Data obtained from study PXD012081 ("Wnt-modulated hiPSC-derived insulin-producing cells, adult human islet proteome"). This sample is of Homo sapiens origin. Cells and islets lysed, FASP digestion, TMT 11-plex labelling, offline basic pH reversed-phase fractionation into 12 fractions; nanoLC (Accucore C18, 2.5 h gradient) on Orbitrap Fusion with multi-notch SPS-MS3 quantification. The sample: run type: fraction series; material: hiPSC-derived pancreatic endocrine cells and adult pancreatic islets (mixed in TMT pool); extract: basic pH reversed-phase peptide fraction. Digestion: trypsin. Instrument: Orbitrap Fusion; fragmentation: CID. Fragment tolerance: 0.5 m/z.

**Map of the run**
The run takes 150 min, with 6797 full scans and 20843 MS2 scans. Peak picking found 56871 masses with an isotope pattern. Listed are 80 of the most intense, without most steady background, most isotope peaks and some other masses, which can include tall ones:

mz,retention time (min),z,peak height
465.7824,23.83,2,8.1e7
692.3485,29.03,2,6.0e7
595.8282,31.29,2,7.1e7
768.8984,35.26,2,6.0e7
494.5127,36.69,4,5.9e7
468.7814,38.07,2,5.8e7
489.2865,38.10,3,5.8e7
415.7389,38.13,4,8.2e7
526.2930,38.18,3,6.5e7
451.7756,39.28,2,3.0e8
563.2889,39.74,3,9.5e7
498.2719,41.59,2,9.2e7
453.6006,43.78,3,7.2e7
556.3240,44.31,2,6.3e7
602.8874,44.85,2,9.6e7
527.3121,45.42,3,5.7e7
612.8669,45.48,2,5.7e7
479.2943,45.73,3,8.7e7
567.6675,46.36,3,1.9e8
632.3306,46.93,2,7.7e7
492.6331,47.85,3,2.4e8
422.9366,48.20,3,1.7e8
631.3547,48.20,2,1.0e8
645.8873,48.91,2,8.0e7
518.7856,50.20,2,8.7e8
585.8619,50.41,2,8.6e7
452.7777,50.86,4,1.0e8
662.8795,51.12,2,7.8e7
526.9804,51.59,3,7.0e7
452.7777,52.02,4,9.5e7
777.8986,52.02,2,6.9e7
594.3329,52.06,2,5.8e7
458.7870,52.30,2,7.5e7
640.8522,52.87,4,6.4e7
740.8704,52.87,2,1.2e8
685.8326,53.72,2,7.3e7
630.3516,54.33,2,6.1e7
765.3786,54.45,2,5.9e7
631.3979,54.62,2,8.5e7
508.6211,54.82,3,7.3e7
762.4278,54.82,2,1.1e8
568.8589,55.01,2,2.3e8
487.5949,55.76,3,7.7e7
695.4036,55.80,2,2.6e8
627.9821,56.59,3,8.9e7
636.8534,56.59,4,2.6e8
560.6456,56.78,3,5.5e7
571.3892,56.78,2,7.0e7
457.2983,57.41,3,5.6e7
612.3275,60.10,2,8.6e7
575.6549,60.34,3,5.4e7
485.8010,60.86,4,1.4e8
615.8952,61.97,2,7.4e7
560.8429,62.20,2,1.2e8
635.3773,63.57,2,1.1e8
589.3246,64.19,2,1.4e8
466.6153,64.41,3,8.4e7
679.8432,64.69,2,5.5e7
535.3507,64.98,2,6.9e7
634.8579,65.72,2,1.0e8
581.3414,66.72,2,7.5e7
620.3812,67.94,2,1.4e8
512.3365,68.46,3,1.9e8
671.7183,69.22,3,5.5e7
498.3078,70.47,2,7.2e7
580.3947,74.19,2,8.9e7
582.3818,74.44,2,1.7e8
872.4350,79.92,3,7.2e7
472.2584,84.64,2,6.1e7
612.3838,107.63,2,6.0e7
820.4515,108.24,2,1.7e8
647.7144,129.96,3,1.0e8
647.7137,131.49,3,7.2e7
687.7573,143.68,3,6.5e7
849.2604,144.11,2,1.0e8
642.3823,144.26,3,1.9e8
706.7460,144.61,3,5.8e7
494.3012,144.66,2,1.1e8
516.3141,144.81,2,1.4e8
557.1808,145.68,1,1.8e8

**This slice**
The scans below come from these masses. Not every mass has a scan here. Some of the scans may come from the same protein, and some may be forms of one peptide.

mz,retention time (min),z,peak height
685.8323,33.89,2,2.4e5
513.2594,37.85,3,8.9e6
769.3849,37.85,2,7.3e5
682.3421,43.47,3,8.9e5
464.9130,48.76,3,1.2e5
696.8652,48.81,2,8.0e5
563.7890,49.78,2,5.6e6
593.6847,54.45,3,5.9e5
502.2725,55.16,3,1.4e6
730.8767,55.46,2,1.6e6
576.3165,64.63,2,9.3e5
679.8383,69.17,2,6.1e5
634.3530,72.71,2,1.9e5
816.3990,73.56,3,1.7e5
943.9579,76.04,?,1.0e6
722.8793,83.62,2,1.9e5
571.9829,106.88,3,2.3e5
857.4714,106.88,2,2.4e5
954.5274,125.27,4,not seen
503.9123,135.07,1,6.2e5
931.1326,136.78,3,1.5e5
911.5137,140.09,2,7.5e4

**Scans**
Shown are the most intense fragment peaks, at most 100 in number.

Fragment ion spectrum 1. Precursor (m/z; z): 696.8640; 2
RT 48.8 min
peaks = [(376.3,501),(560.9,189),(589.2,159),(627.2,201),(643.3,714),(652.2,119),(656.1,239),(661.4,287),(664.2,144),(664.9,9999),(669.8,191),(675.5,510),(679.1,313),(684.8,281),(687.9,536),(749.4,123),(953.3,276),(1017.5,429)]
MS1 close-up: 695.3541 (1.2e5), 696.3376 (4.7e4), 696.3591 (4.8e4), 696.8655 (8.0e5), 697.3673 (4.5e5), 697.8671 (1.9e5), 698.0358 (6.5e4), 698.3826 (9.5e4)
ID: (+229.16)-SFYGM(+15.99)ADK(+229.16) (prob. 90%)
From: Alpha-1,6-mannosyl-glycoprotein 2-beta-N-acetylglucosaminyltransferase (MGAT2, Q10469)
Fragment ions: 376.3 y1 | 627.2 b3 | 687.9 precursor-H2O++ | 1017.5 b7

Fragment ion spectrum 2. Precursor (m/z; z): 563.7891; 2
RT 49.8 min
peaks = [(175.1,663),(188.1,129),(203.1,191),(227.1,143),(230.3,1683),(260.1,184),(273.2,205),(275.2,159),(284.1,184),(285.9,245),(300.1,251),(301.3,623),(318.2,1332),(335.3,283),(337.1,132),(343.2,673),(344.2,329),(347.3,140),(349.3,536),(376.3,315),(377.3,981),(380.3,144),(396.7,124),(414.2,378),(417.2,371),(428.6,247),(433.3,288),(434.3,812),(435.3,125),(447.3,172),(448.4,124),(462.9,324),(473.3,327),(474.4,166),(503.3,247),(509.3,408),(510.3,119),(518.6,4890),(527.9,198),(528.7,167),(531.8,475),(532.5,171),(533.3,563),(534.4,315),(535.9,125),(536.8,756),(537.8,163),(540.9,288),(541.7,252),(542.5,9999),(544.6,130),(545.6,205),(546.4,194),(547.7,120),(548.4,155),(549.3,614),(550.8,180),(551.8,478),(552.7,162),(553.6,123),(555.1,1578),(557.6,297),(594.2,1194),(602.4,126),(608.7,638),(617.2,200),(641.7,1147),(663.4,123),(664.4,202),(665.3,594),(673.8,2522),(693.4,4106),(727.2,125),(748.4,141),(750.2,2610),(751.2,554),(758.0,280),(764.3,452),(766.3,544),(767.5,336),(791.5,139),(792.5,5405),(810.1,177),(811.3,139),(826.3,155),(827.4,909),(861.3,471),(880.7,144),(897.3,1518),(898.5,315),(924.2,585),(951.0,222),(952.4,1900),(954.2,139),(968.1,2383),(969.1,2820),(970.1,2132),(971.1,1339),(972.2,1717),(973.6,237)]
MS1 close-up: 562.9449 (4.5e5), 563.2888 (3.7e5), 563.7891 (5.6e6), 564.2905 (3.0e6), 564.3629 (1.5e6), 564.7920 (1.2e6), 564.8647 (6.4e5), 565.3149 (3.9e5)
ID: (+229.16)-FGC(+57.02)VVC(+57.02)R (prob. 95%)
From: Prostamide/prostaglandin F synthase (PRXL2B, Q8TBF2)
Fragment ions: 175.1 y1 | 318.2 y2-NH3 | 335.3 y2 | 349.3 a1 | 377.3 b1 | 434.3 y3 or b2 | 533.3 y4 | 555.1 precursor-H2O++ | 594.2 b3 | 693.4 y5 | 750.2 y6 | 751.2 y6 isotope | 792.5 b5 | 952.4 b6

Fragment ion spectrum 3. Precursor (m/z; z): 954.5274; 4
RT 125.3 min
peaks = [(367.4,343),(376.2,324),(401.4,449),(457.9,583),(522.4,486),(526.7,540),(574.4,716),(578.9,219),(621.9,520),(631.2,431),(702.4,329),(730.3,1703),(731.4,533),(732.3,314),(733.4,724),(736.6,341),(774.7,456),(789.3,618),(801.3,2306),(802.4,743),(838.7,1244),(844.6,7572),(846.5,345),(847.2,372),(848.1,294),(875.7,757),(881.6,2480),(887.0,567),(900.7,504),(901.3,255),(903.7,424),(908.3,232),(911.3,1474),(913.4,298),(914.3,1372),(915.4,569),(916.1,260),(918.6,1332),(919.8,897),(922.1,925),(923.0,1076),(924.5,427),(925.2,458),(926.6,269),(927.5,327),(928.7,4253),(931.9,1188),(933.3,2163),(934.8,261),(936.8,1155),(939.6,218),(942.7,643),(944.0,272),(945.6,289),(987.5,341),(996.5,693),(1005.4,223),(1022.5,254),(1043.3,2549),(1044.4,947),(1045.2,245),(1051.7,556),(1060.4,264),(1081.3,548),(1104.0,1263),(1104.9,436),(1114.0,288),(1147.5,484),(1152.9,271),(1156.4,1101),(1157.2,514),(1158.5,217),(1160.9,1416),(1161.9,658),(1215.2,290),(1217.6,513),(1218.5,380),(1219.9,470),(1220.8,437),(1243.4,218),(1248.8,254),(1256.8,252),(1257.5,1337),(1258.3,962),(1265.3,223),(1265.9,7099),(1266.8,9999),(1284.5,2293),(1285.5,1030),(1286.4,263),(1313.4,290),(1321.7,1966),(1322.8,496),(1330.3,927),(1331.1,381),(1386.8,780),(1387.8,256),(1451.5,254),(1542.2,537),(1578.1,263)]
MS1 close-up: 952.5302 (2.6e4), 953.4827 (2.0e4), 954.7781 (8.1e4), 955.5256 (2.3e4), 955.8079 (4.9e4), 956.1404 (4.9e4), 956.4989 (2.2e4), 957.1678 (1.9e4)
ID: (+229.16)-TQDGVALEIQPLNSQEGIDNEEK(+229.16)DK(+229.16)K(+229.16) (prob. 99%)
From: Plasma membrane calcium-transporting ATPase 4 (ATP2B4, P23634)
Fragment ions: 631.2 b4 | 730.3 b5 | 731.4 b5 isotope | 733.4 y2 | 801.3 b6 | 802.4 b6 isotope | 844.6 y16+++ | 914.3 b7 | 915.4 b7 isotope | 931.9 y10++ | 1043.3 b8 | 1044.4 b8 isotope | 1104.0 y13++ | 1156.4 b9 | 1157.2 b9 isotope | 1160.9 y14++ | 1217.6 y15++ | 1257.5 y16-NH3++ or y16-H2O++ | 1265.9 y16++ | 1284.5 b10 | 1285.5 b10 isotope | 1330.3 y17++

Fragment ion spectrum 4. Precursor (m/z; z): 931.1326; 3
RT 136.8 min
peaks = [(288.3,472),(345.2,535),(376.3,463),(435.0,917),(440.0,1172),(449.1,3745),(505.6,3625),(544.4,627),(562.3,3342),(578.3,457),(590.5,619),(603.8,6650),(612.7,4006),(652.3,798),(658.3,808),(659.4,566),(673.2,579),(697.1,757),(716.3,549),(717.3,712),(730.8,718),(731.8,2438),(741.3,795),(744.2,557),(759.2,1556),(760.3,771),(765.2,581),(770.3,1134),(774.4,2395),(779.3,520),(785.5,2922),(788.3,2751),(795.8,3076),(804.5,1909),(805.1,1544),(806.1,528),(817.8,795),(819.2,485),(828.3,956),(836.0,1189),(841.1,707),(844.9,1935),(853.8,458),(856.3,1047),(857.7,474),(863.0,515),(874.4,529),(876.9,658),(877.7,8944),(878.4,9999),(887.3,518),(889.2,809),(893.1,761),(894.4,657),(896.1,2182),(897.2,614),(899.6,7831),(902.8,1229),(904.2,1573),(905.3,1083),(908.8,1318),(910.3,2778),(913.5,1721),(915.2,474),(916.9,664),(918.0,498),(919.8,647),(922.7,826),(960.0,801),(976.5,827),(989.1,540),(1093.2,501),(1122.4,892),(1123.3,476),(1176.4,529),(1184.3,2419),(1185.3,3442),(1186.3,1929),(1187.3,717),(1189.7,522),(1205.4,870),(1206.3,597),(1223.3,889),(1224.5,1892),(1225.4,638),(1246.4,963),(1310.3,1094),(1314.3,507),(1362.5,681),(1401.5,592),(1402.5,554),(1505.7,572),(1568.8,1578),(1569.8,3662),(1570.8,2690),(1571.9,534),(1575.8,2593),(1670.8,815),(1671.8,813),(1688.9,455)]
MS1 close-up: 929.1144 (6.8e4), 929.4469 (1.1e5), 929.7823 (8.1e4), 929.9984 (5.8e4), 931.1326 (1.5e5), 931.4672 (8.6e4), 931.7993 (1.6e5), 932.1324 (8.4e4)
ID: (+229.16)-DPSETHILTPASEPVFYQVM(+15.99)ER (prob. 99%)
From: Arylsulfatase L (ARSL, P51690)
Fragment ions: 345.2 b1 | 449.1 b6++ | 505.6 b7++ | 544.4 y8++ | 612.7 b9++ | 658.3 b4 | 741.3 b5-H2O | 759.2 b5 | 760.3 b5 isotope | 804.5 b13++ | 878.4 b6-H2O | 902.8 b15++ | 1224.5 y21++ | 1568.8 y13

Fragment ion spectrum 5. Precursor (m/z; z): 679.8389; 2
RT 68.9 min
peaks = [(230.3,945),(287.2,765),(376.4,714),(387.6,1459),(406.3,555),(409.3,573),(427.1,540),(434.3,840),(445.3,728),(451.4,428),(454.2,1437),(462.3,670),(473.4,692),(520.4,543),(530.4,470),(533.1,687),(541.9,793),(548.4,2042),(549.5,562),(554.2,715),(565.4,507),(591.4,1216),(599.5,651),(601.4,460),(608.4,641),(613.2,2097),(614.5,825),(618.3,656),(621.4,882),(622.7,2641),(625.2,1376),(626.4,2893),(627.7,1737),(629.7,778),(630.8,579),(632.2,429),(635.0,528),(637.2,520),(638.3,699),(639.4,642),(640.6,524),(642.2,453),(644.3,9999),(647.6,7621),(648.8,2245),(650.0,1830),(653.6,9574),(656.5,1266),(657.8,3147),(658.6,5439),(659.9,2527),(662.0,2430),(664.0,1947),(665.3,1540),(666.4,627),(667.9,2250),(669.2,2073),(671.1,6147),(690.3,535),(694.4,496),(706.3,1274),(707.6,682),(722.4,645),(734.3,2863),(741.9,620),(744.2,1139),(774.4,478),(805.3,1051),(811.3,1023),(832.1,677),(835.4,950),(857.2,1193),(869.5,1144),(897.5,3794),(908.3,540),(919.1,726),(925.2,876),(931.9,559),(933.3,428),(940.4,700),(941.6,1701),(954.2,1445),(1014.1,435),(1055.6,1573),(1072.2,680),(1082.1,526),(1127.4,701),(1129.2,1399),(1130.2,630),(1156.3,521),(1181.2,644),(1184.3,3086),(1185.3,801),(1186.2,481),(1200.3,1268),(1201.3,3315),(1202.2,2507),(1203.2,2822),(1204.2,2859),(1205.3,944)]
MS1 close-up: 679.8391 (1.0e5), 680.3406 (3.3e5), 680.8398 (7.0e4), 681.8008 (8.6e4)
ID: (+229.16)-GFNWYGTER (prob. 99%)
From: Chromodomain-helicase-DNA-binding protein 1-like (CHD1L, Q86WJ1)
Fragment ions: 434.3 b2 | 445.3 y4-NH3 | 462.3 y4 | 520.4 a3 | 548.4 b3 | 549.5 b3 isotope | 625.2 y5 | 671.1 precursor-H2O++ | 734.3 b4 | 811.3 y6 | 897.5 b5 | 908.3 y7-NH3 | 925.2 y7 | 1055.6 b7 | 1184.3 b8 | 1185.3 b8 isotope

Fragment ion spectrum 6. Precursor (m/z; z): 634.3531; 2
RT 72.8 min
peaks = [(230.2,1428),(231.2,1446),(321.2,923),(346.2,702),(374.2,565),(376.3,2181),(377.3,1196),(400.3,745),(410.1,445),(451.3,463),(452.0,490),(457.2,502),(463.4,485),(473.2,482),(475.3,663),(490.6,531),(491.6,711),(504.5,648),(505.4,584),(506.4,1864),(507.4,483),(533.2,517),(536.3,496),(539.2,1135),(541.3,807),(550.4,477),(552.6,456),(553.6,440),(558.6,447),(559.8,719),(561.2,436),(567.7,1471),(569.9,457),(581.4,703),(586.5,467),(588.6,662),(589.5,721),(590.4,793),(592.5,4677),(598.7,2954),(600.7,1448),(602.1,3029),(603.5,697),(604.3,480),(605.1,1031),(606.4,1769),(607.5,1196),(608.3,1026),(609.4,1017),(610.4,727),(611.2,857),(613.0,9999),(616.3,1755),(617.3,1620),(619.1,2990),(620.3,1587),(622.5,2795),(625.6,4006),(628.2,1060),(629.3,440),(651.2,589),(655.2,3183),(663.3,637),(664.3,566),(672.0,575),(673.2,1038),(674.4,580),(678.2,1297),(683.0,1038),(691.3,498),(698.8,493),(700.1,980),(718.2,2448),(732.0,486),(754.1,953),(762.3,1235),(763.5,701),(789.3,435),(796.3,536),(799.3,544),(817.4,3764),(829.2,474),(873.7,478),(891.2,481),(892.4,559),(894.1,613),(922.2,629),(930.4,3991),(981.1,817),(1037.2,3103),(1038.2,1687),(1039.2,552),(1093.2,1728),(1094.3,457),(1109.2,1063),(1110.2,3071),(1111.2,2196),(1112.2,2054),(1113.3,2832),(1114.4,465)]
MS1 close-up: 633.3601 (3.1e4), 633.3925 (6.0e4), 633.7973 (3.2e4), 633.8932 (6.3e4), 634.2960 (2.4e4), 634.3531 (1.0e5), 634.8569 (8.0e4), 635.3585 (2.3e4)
ID: (+229.16)-GSGWTVIYR (prob. 99%)
From: Teneurin-3 (TENM3, Q9P273)
Fragment ions: 321.2 y2-NH3 | 346.2 a2 | 374.2 b2 | 451.3 y3 | 533.2 y4-NH3 | 625.6 precursor-H2O++ | 651.2 y5 | 718.2 b5 | 799.3 b6-H2O | 817.4 b6 | 930.4 b7

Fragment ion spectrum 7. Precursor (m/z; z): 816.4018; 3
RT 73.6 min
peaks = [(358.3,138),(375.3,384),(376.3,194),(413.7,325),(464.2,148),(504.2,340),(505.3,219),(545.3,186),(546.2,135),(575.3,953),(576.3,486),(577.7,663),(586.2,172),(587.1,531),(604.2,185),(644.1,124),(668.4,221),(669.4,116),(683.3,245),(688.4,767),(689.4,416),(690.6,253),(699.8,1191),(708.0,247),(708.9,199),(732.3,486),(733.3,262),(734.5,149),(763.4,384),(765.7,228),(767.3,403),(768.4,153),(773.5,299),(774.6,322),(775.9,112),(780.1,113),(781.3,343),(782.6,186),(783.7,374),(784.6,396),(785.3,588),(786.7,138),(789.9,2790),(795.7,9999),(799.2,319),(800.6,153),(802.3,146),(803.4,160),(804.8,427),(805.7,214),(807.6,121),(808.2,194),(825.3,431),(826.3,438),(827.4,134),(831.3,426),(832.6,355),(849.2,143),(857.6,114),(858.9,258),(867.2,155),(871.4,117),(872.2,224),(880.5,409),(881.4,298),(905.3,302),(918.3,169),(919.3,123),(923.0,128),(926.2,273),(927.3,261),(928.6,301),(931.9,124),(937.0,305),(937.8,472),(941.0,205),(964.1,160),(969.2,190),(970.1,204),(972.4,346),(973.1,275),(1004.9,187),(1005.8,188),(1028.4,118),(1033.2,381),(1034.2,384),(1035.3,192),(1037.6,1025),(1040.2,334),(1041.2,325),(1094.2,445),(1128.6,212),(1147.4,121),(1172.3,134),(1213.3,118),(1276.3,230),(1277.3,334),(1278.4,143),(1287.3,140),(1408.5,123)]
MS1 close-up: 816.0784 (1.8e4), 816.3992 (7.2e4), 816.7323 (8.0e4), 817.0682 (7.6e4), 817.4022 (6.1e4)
ID: (+229.16)-QM(+15.99)VQVSDQDMNTHLAEISR (prob. 99%)
From: Plexin-B2 (PLXNB2, O15031)
Fragment ions: 375.3 y3 | 504.2 y4 | 575.3 y5 | 688.4 y6 | 689.4 y6 isotope | 699.8 y12-NH3++ | 732.3 b4 | 733.3 b4 isotope | 825.3 y7 | 831.3 b5 | 880.5 b13++ | 926.2 y8 | 937.0 b14++

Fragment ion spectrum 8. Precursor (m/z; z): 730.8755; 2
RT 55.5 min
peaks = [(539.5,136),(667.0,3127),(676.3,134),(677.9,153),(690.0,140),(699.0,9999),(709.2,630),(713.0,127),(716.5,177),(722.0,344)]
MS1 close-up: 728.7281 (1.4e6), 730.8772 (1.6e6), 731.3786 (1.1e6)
ID: (+229.16)-AAVTM(+15.99)FSSVM(+15.99)R (prob. 60%)
From: 17-beta-hydroxysteroid dehydrogenase type 2 (HSD17B2, P37059), if the peptide is right
Fragment ions: 722.0 precursor-H2O++

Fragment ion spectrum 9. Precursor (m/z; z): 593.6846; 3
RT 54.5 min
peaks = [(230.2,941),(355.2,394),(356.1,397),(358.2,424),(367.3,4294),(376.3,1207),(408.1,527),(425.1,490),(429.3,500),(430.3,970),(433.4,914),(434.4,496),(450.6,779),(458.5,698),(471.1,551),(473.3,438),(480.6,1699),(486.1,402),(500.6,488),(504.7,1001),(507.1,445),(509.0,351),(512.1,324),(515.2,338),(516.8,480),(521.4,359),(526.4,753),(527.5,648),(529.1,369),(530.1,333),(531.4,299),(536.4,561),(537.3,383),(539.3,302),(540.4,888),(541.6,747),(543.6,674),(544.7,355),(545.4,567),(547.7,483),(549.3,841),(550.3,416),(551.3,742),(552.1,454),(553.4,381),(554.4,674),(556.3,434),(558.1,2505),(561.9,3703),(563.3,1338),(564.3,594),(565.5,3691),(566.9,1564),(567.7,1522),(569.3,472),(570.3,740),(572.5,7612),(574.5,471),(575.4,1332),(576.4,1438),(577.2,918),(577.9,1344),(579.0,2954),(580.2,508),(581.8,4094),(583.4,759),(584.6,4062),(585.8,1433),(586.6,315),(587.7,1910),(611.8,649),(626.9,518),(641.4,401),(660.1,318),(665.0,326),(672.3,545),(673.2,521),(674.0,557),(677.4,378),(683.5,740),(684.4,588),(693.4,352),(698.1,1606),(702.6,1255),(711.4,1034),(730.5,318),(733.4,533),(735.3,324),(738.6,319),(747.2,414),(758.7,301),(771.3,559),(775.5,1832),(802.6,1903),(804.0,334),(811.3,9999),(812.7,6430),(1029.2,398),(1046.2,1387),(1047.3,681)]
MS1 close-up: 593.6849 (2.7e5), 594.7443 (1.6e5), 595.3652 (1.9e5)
ID: (+229.16)-GASLNVC(+57.02)DK(+229.16)K(+229.16) (prob. 90%)
From: Serine/threonine-protein phosphatase 6 regulatory ankyrin repeat subunit C (ANKRD52, Q8NB46)
Fragment ions: 367.3 y2++ | 376.3 y1 | 504.7 y4++ | 558.1 b4 | 587.7 precursor-H2O+++ | 672.3 b5 | 711.4 y8++ | 733.4 y2 | 771.3 b6 | 1046.2 b8 | 1047.3 b8 isotope

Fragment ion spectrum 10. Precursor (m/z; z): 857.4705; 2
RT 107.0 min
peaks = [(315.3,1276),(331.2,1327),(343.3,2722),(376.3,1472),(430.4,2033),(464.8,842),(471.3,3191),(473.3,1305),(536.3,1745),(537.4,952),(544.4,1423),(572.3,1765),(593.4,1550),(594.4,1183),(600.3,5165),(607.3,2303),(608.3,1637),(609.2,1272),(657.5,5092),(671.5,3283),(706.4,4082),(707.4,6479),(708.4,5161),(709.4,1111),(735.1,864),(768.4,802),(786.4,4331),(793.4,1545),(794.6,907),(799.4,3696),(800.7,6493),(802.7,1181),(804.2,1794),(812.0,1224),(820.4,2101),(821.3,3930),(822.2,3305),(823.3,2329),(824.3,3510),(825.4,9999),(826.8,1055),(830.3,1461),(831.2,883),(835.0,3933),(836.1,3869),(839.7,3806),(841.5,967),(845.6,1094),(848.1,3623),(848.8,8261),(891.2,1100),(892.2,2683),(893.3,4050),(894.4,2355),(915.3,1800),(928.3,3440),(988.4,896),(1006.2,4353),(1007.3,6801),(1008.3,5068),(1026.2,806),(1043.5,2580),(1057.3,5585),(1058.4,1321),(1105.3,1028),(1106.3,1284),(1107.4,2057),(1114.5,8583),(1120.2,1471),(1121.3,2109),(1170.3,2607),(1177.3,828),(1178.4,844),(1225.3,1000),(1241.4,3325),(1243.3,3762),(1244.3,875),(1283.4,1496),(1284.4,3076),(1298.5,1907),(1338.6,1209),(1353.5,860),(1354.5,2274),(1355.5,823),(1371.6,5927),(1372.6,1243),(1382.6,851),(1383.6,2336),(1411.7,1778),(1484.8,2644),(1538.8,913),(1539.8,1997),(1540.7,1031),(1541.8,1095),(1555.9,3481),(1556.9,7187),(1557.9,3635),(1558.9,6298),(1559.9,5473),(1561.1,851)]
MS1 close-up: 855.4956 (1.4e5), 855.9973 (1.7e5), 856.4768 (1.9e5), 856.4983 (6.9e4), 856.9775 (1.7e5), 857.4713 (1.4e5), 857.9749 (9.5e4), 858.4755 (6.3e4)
ID: (+229.16)-LQEAQEELAGLQR (prob. 99%)
From: Isoform 2 of CAP-Gly domain-containing linker protein 2 (CLIP2, Q9UDT6-2) (or a close relative)
Fragment ions: 343.3 b1 | 471.3 b2 | 473.3 y4 | 544.4 y5 | 572.3 a3 | 600.3 b3 | 768.4 y7-H2O | 786.4 y7 | 799.4 b5 | 848.1 precursor-H2O++ | 915.3 y8 | 928.3 b6 | 1043.5 y9 | 1114.5 y10 | 1241.4 b9 | 1298.5 b10 | 1371.6 y12 | 1372.6 y12 isotope | 1383.6 a11 | 1411.7 b11 | 1539.8 b12 | 1540.7 b12 isotope

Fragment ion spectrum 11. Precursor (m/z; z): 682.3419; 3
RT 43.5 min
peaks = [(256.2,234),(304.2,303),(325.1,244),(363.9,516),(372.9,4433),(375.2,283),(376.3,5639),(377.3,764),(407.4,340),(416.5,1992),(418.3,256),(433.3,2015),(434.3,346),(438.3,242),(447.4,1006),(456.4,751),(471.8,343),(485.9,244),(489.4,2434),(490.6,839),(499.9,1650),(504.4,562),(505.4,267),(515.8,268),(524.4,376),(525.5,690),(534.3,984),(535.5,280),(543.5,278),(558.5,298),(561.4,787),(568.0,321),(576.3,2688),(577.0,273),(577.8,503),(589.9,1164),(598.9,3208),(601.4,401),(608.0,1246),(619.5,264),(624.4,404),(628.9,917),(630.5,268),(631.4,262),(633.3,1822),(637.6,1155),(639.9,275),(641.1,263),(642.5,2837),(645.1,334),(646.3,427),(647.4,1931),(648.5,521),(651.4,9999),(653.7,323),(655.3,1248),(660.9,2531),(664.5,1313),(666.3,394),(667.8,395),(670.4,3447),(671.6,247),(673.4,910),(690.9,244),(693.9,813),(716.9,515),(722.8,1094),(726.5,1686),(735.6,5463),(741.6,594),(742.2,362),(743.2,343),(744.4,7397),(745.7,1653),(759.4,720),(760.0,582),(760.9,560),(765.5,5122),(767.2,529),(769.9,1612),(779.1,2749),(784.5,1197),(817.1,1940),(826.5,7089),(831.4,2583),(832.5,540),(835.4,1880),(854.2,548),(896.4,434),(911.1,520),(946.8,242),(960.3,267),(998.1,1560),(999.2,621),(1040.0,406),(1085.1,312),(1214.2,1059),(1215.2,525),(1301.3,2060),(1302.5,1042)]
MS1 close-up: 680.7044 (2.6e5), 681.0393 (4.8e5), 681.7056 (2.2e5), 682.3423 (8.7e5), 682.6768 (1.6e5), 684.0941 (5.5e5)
ID: (+229.16)-STSM(+15.99)DSGSSESPASLK(+229.16) (prob. 99%)
From: Intersectin-1 (ITSN1, Q15811)
Fragment ions: 372.9 y5++ | 376.3 y1 | 377.3 y1 isotope | 416.5 y6++ | 418.3 b2 | 489.4 y2 | 499.9 b8++ | 524.4 y8++ | 534.3 b9-H2O++ | 576.3 y3 | 598.9 b10-H2O++ | 608.0 b10++ | 639.9 y11++ | 642.5 b11-H2O++ | 647.4 y4 | 648.5 y4 isotope | 651.4 b11++ | 726.5 b13-H2O++ or y5-H2O | 735.6 b13++ | 744.4 y5 | 767.2 b5 | 769.9 b14-H2O++ | 779.1 b14++ | 826.5 b15-H2O++ | 831.4 y6 | 832.5 y6 isotope | 835.4 b15++ | 854.2 b6 | 1301.3 b11 | 1302.5 b11 isotope

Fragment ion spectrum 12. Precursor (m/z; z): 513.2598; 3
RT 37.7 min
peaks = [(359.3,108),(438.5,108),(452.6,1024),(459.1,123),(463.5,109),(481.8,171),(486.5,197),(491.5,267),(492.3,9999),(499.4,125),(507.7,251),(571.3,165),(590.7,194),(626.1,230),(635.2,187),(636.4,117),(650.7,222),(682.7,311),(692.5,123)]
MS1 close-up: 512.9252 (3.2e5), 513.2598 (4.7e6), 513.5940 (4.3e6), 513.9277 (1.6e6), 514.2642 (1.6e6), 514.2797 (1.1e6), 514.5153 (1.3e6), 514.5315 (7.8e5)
ID: (+229.16)-SREWDM(+15.99)EALR (prob. 90%)
From: Cytoskeleton-associated protein 4 (CKAP4, Q07065)
Fragment ions: 452.6 b5++ | 626.1 b8++ | 682.7 b9++

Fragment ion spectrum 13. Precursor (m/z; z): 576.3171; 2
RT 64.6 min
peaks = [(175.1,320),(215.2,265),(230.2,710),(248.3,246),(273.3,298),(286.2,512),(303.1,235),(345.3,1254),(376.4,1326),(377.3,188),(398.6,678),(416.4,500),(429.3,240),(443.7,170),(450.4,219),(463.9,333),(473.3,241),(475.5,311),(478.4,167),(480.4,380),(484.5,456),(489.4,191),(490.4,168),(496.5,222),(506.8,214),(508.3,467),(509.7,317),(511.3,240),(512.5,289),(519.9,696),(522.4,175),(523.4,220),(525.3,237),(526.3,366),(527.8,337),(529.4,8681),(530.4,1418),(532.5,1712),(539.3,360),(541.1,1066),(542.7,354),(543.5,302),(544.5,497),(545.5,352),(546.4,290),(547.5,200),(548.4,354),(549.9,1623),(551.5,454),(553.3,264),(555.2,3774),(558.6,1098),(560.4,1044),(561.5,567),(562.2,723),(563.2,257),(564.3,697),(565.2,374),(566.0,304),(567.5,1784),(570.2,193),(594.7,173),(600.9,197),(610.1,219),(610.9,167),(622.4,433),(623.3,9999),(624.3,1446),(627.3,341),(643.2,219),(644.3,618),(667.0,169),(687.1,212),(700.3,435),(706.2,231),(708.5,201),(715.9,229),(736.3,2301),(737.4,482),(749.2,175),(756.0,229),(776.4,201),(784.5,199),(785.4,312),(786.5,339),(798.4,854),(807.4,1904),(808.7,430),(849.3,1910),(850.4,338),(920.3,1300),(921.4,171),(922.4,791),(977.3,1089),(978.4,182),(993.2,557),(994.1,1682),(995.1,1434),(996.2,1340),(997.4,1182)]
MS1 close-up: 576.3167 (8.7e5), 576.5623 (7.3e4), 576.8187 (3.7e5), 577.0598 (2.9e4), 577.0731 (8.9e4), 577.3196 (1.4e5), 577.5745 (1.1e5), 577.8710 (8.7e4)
ID: (+229.16)-DYDILAGR (prob. 99%)
From: Teneurin-3 (TENM3, Q9P273)
Fragment ions: 175.1 y1 | 303.1 y3 | 345.3 b1 | 508.3 b2 | 529.4 y5 | 530.4 y5 isotope | 567.5 precursor-H2O++ | 623.3 b3 | 624.3 b3 isotope | 627.3 y6-NH3 | 644.3 y6 | 736.3 b4 | 737.4 b4 isotope | 807.4 y7 | 849.3 b5 | 850.4 b5 isotope | 920.3 b6 | 921.4 b6 isotope | 977.3 b7 | 978.4 b7 isotope

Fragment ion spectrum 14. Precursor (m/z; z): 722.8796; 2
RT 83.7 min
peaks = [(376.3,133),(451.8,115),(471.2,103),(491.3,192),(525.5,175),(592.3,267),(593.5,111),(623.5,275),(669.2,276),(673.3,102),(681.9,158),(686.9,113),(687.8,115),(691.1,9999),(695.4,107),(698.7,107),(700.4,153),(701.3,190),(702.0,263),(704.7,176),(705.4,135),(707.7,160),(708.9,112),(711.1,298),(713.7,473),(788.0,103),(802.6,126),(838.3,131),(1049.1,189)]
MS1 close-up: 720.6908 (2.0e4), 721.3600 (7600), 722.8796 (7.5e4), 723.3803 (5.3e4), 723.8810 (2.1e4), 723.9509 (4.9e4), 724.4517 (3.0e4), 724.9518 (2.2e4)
ID: (+229.16)-AAVTM(+15.99)FSSVMR (prob. 45%); or (+229.16)-AAVTMFSSVM(+15.99)R (prob. 15%)
From: 17-beta-hydroxysteroid dehydrogenase type 2 (HSD17B2, P37059), if the peptide is right
Fragment ions for the first candidate: 713.7 precursor-H2O++

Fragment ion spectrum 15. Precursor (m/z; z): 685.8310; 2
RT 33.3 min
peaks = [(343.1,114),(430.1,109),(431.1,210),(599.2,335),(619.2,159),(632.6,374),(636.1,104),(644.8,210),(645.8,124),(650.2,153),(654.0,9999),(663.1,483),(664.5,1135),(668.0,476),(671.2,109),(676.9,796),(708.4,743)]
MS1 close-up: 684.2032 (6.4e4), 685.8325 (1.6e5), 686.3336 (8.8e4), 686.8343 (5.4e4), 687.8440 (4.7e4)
ID: (+229.16)-FSEDGM(+15.99)VNAR (prob. 60%)
From: Teneurin-3 (TENM3, Q9P273), if the peptide is right
Fragment ions: 663.1 y6 | 676.9 precursor-H2O++ | 708.4 b4

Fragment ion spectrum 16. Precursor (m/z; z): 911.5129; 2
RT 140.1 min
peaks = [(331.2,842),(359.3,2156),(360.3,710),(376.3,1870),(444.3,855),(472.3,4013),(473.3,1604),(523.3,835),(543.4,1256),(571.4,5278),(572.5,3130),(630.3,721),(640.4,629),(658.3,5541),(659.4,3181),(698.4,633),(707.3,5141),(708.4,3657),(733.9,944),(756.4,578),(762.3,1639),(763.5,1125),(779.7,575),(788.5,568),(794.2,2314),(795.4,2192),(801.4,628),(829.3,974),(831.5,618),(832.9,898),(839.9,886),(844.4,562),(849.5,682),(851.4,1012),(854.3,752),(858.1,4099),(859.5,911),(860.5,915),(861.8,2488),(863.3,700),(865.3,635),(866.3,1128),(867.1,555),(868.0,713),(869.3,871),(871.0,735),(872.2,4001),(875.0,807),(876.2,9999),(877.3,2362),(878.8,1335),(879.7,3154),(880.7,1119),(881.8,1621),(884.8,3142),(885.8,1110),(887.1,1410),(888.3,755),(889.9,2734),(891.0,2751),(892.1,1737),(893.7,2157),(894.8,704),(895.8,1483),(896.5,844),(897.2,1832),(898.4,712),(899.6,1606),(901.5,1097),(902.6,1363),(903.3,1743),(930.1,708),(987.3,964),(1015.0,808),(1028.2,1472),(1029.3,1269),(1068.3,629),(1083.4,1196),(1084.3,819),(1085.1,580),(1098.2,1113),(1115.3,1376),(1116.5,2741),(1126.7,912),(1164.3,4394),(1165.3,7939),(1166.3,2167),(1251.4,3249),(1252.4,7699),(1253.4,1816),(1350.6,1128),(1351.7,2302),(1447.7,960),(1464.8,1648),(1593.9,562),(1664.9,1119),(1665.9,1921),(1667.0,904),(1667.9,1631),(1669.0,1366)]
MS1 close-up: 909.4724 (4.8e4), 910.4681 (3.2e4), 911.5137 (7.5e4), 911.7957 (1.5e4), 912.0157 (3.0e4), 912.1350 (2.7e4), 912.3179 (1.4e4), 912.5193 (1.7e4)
ID: (+229.16)-ELVSPC(+57.02)LSPSFK(+229.16) (prob. 99%)
From: Ectonucleoside triphosphate diphosphohydrolase 6 (ENTPD6, O75354)
Fragment ions: 331.2 a1 | 359.3 b1 or y1-NH3 | 376.3 y1 | 444.3 a2 | 472.3 b2 | 473.3 b2 isotope | 523.3 y2 | 543.4 a3 | 571.4 b3 | 630.3 a4 | 640.4 b4-H2O | 658.3 b4 | 707.3 y4 | 794.2 y5 | 897.2 b6-H2O | 898.4 b6-H2O isotope | 902.6 precursor-H2O++ | 1028.2 b7 | 1115.3 b8 | 1164.3 y8 | 1251.4 y9 | 1350.6 y10

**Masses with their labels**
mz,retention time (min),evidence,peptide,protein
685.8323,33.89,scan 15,(+229.16)-FSEDGM(+15.99)VNAR (uncertain),"TENM3, if the peptide is right"
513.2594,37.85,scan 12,(+229.16)-SREWDM(+15.99)EALR,CKAP4
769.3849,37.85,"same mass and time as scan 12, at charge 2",(+229.16)-SREWDM(+15.99)EALR,CKAP4
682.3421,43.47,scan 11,(+229.16)-STSM(+15.99)DSGSSESPASLK(+229.16),ITSN1
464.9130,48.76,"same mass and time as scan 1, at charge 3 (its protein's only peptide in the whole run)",(+229.16)-SFYGM(+15.99)ADK(+229.16),MGAT2 (rests on one peptide)
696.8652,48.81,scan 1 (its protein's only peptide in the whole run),(+229.16)-SFYGM(+15.99)ADK(+229.16),MGAT2 (rests on one peptide)
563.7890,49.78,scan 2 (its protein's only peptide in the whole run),(+229.16)-FGC(+57.02)VVC(+57.02)R,PRXL2B (rests on one peptide)
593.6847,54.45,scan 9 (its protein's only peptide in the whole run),(+229.16)-GASLNVC(+57.02)DK(+229.16)K(+229.16),ANKRD52 (rests on one peptide)
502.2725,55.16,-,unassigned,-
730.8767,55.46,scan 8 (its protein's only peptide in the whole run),(+229.16)-AAVTM(+15.99)FSSVM(+15.99)R (uncertain),"HSD17B2, if the peptide is right (rests on one peptide)"
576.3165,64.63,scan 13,(+229.16)-DYDILAGR,TENM3
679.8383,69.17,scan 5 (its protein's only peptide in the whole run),(+229.16)-GFNWYGTER,CHD1L (rests on one peptide)
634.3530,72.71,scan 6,(+229.16)-GSGWTVIYR,TENM3
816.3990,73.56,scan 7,(+229.16)-QM(+15.99)VQVSDQDMNTHLAEISR,PLXNB2
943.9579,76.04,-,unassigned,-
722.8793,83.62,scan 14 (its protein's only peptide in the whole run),(+229.16)-AAVTM(+15.99)FSSVMR (only a guess),"HSD17B2, if the peptide is right (rests on one peptide)"
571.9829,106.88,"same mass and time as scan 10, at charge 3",(+229.16)-LQEAQEELAGLQR,CLIP2 (or a close relative)
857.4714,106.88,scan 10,(+229.16)-LQEAQEELAGLQR,CLIP2 (or a close relative)
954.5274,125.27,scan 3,(+229.16)-TQDGVALEIQPLNSQEGIDNEEK(+229.16)DK(+229.16)K(+229.16),ATP2B4
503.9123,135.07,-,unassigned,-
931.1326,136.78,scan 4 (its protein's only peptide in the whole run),(+229.16)-DPSETHILTPASEPVFYQVM(+15.99)ER,ARSL (rests on one peptide)
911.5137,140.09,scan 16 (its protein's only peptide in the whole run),(+229.16)-ELVSPC(+57.02)LSPSFK(+229.16),ENTPD6 (rests on one peptide)

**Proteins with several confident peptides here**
- Scans 6 and 13: 2 peptides of Teneurin-3 (TENM3, Q9P273). These scans cover residues 2220-2228 and 2356-2363 of its 2699 residues. Scan 15 may belong here too.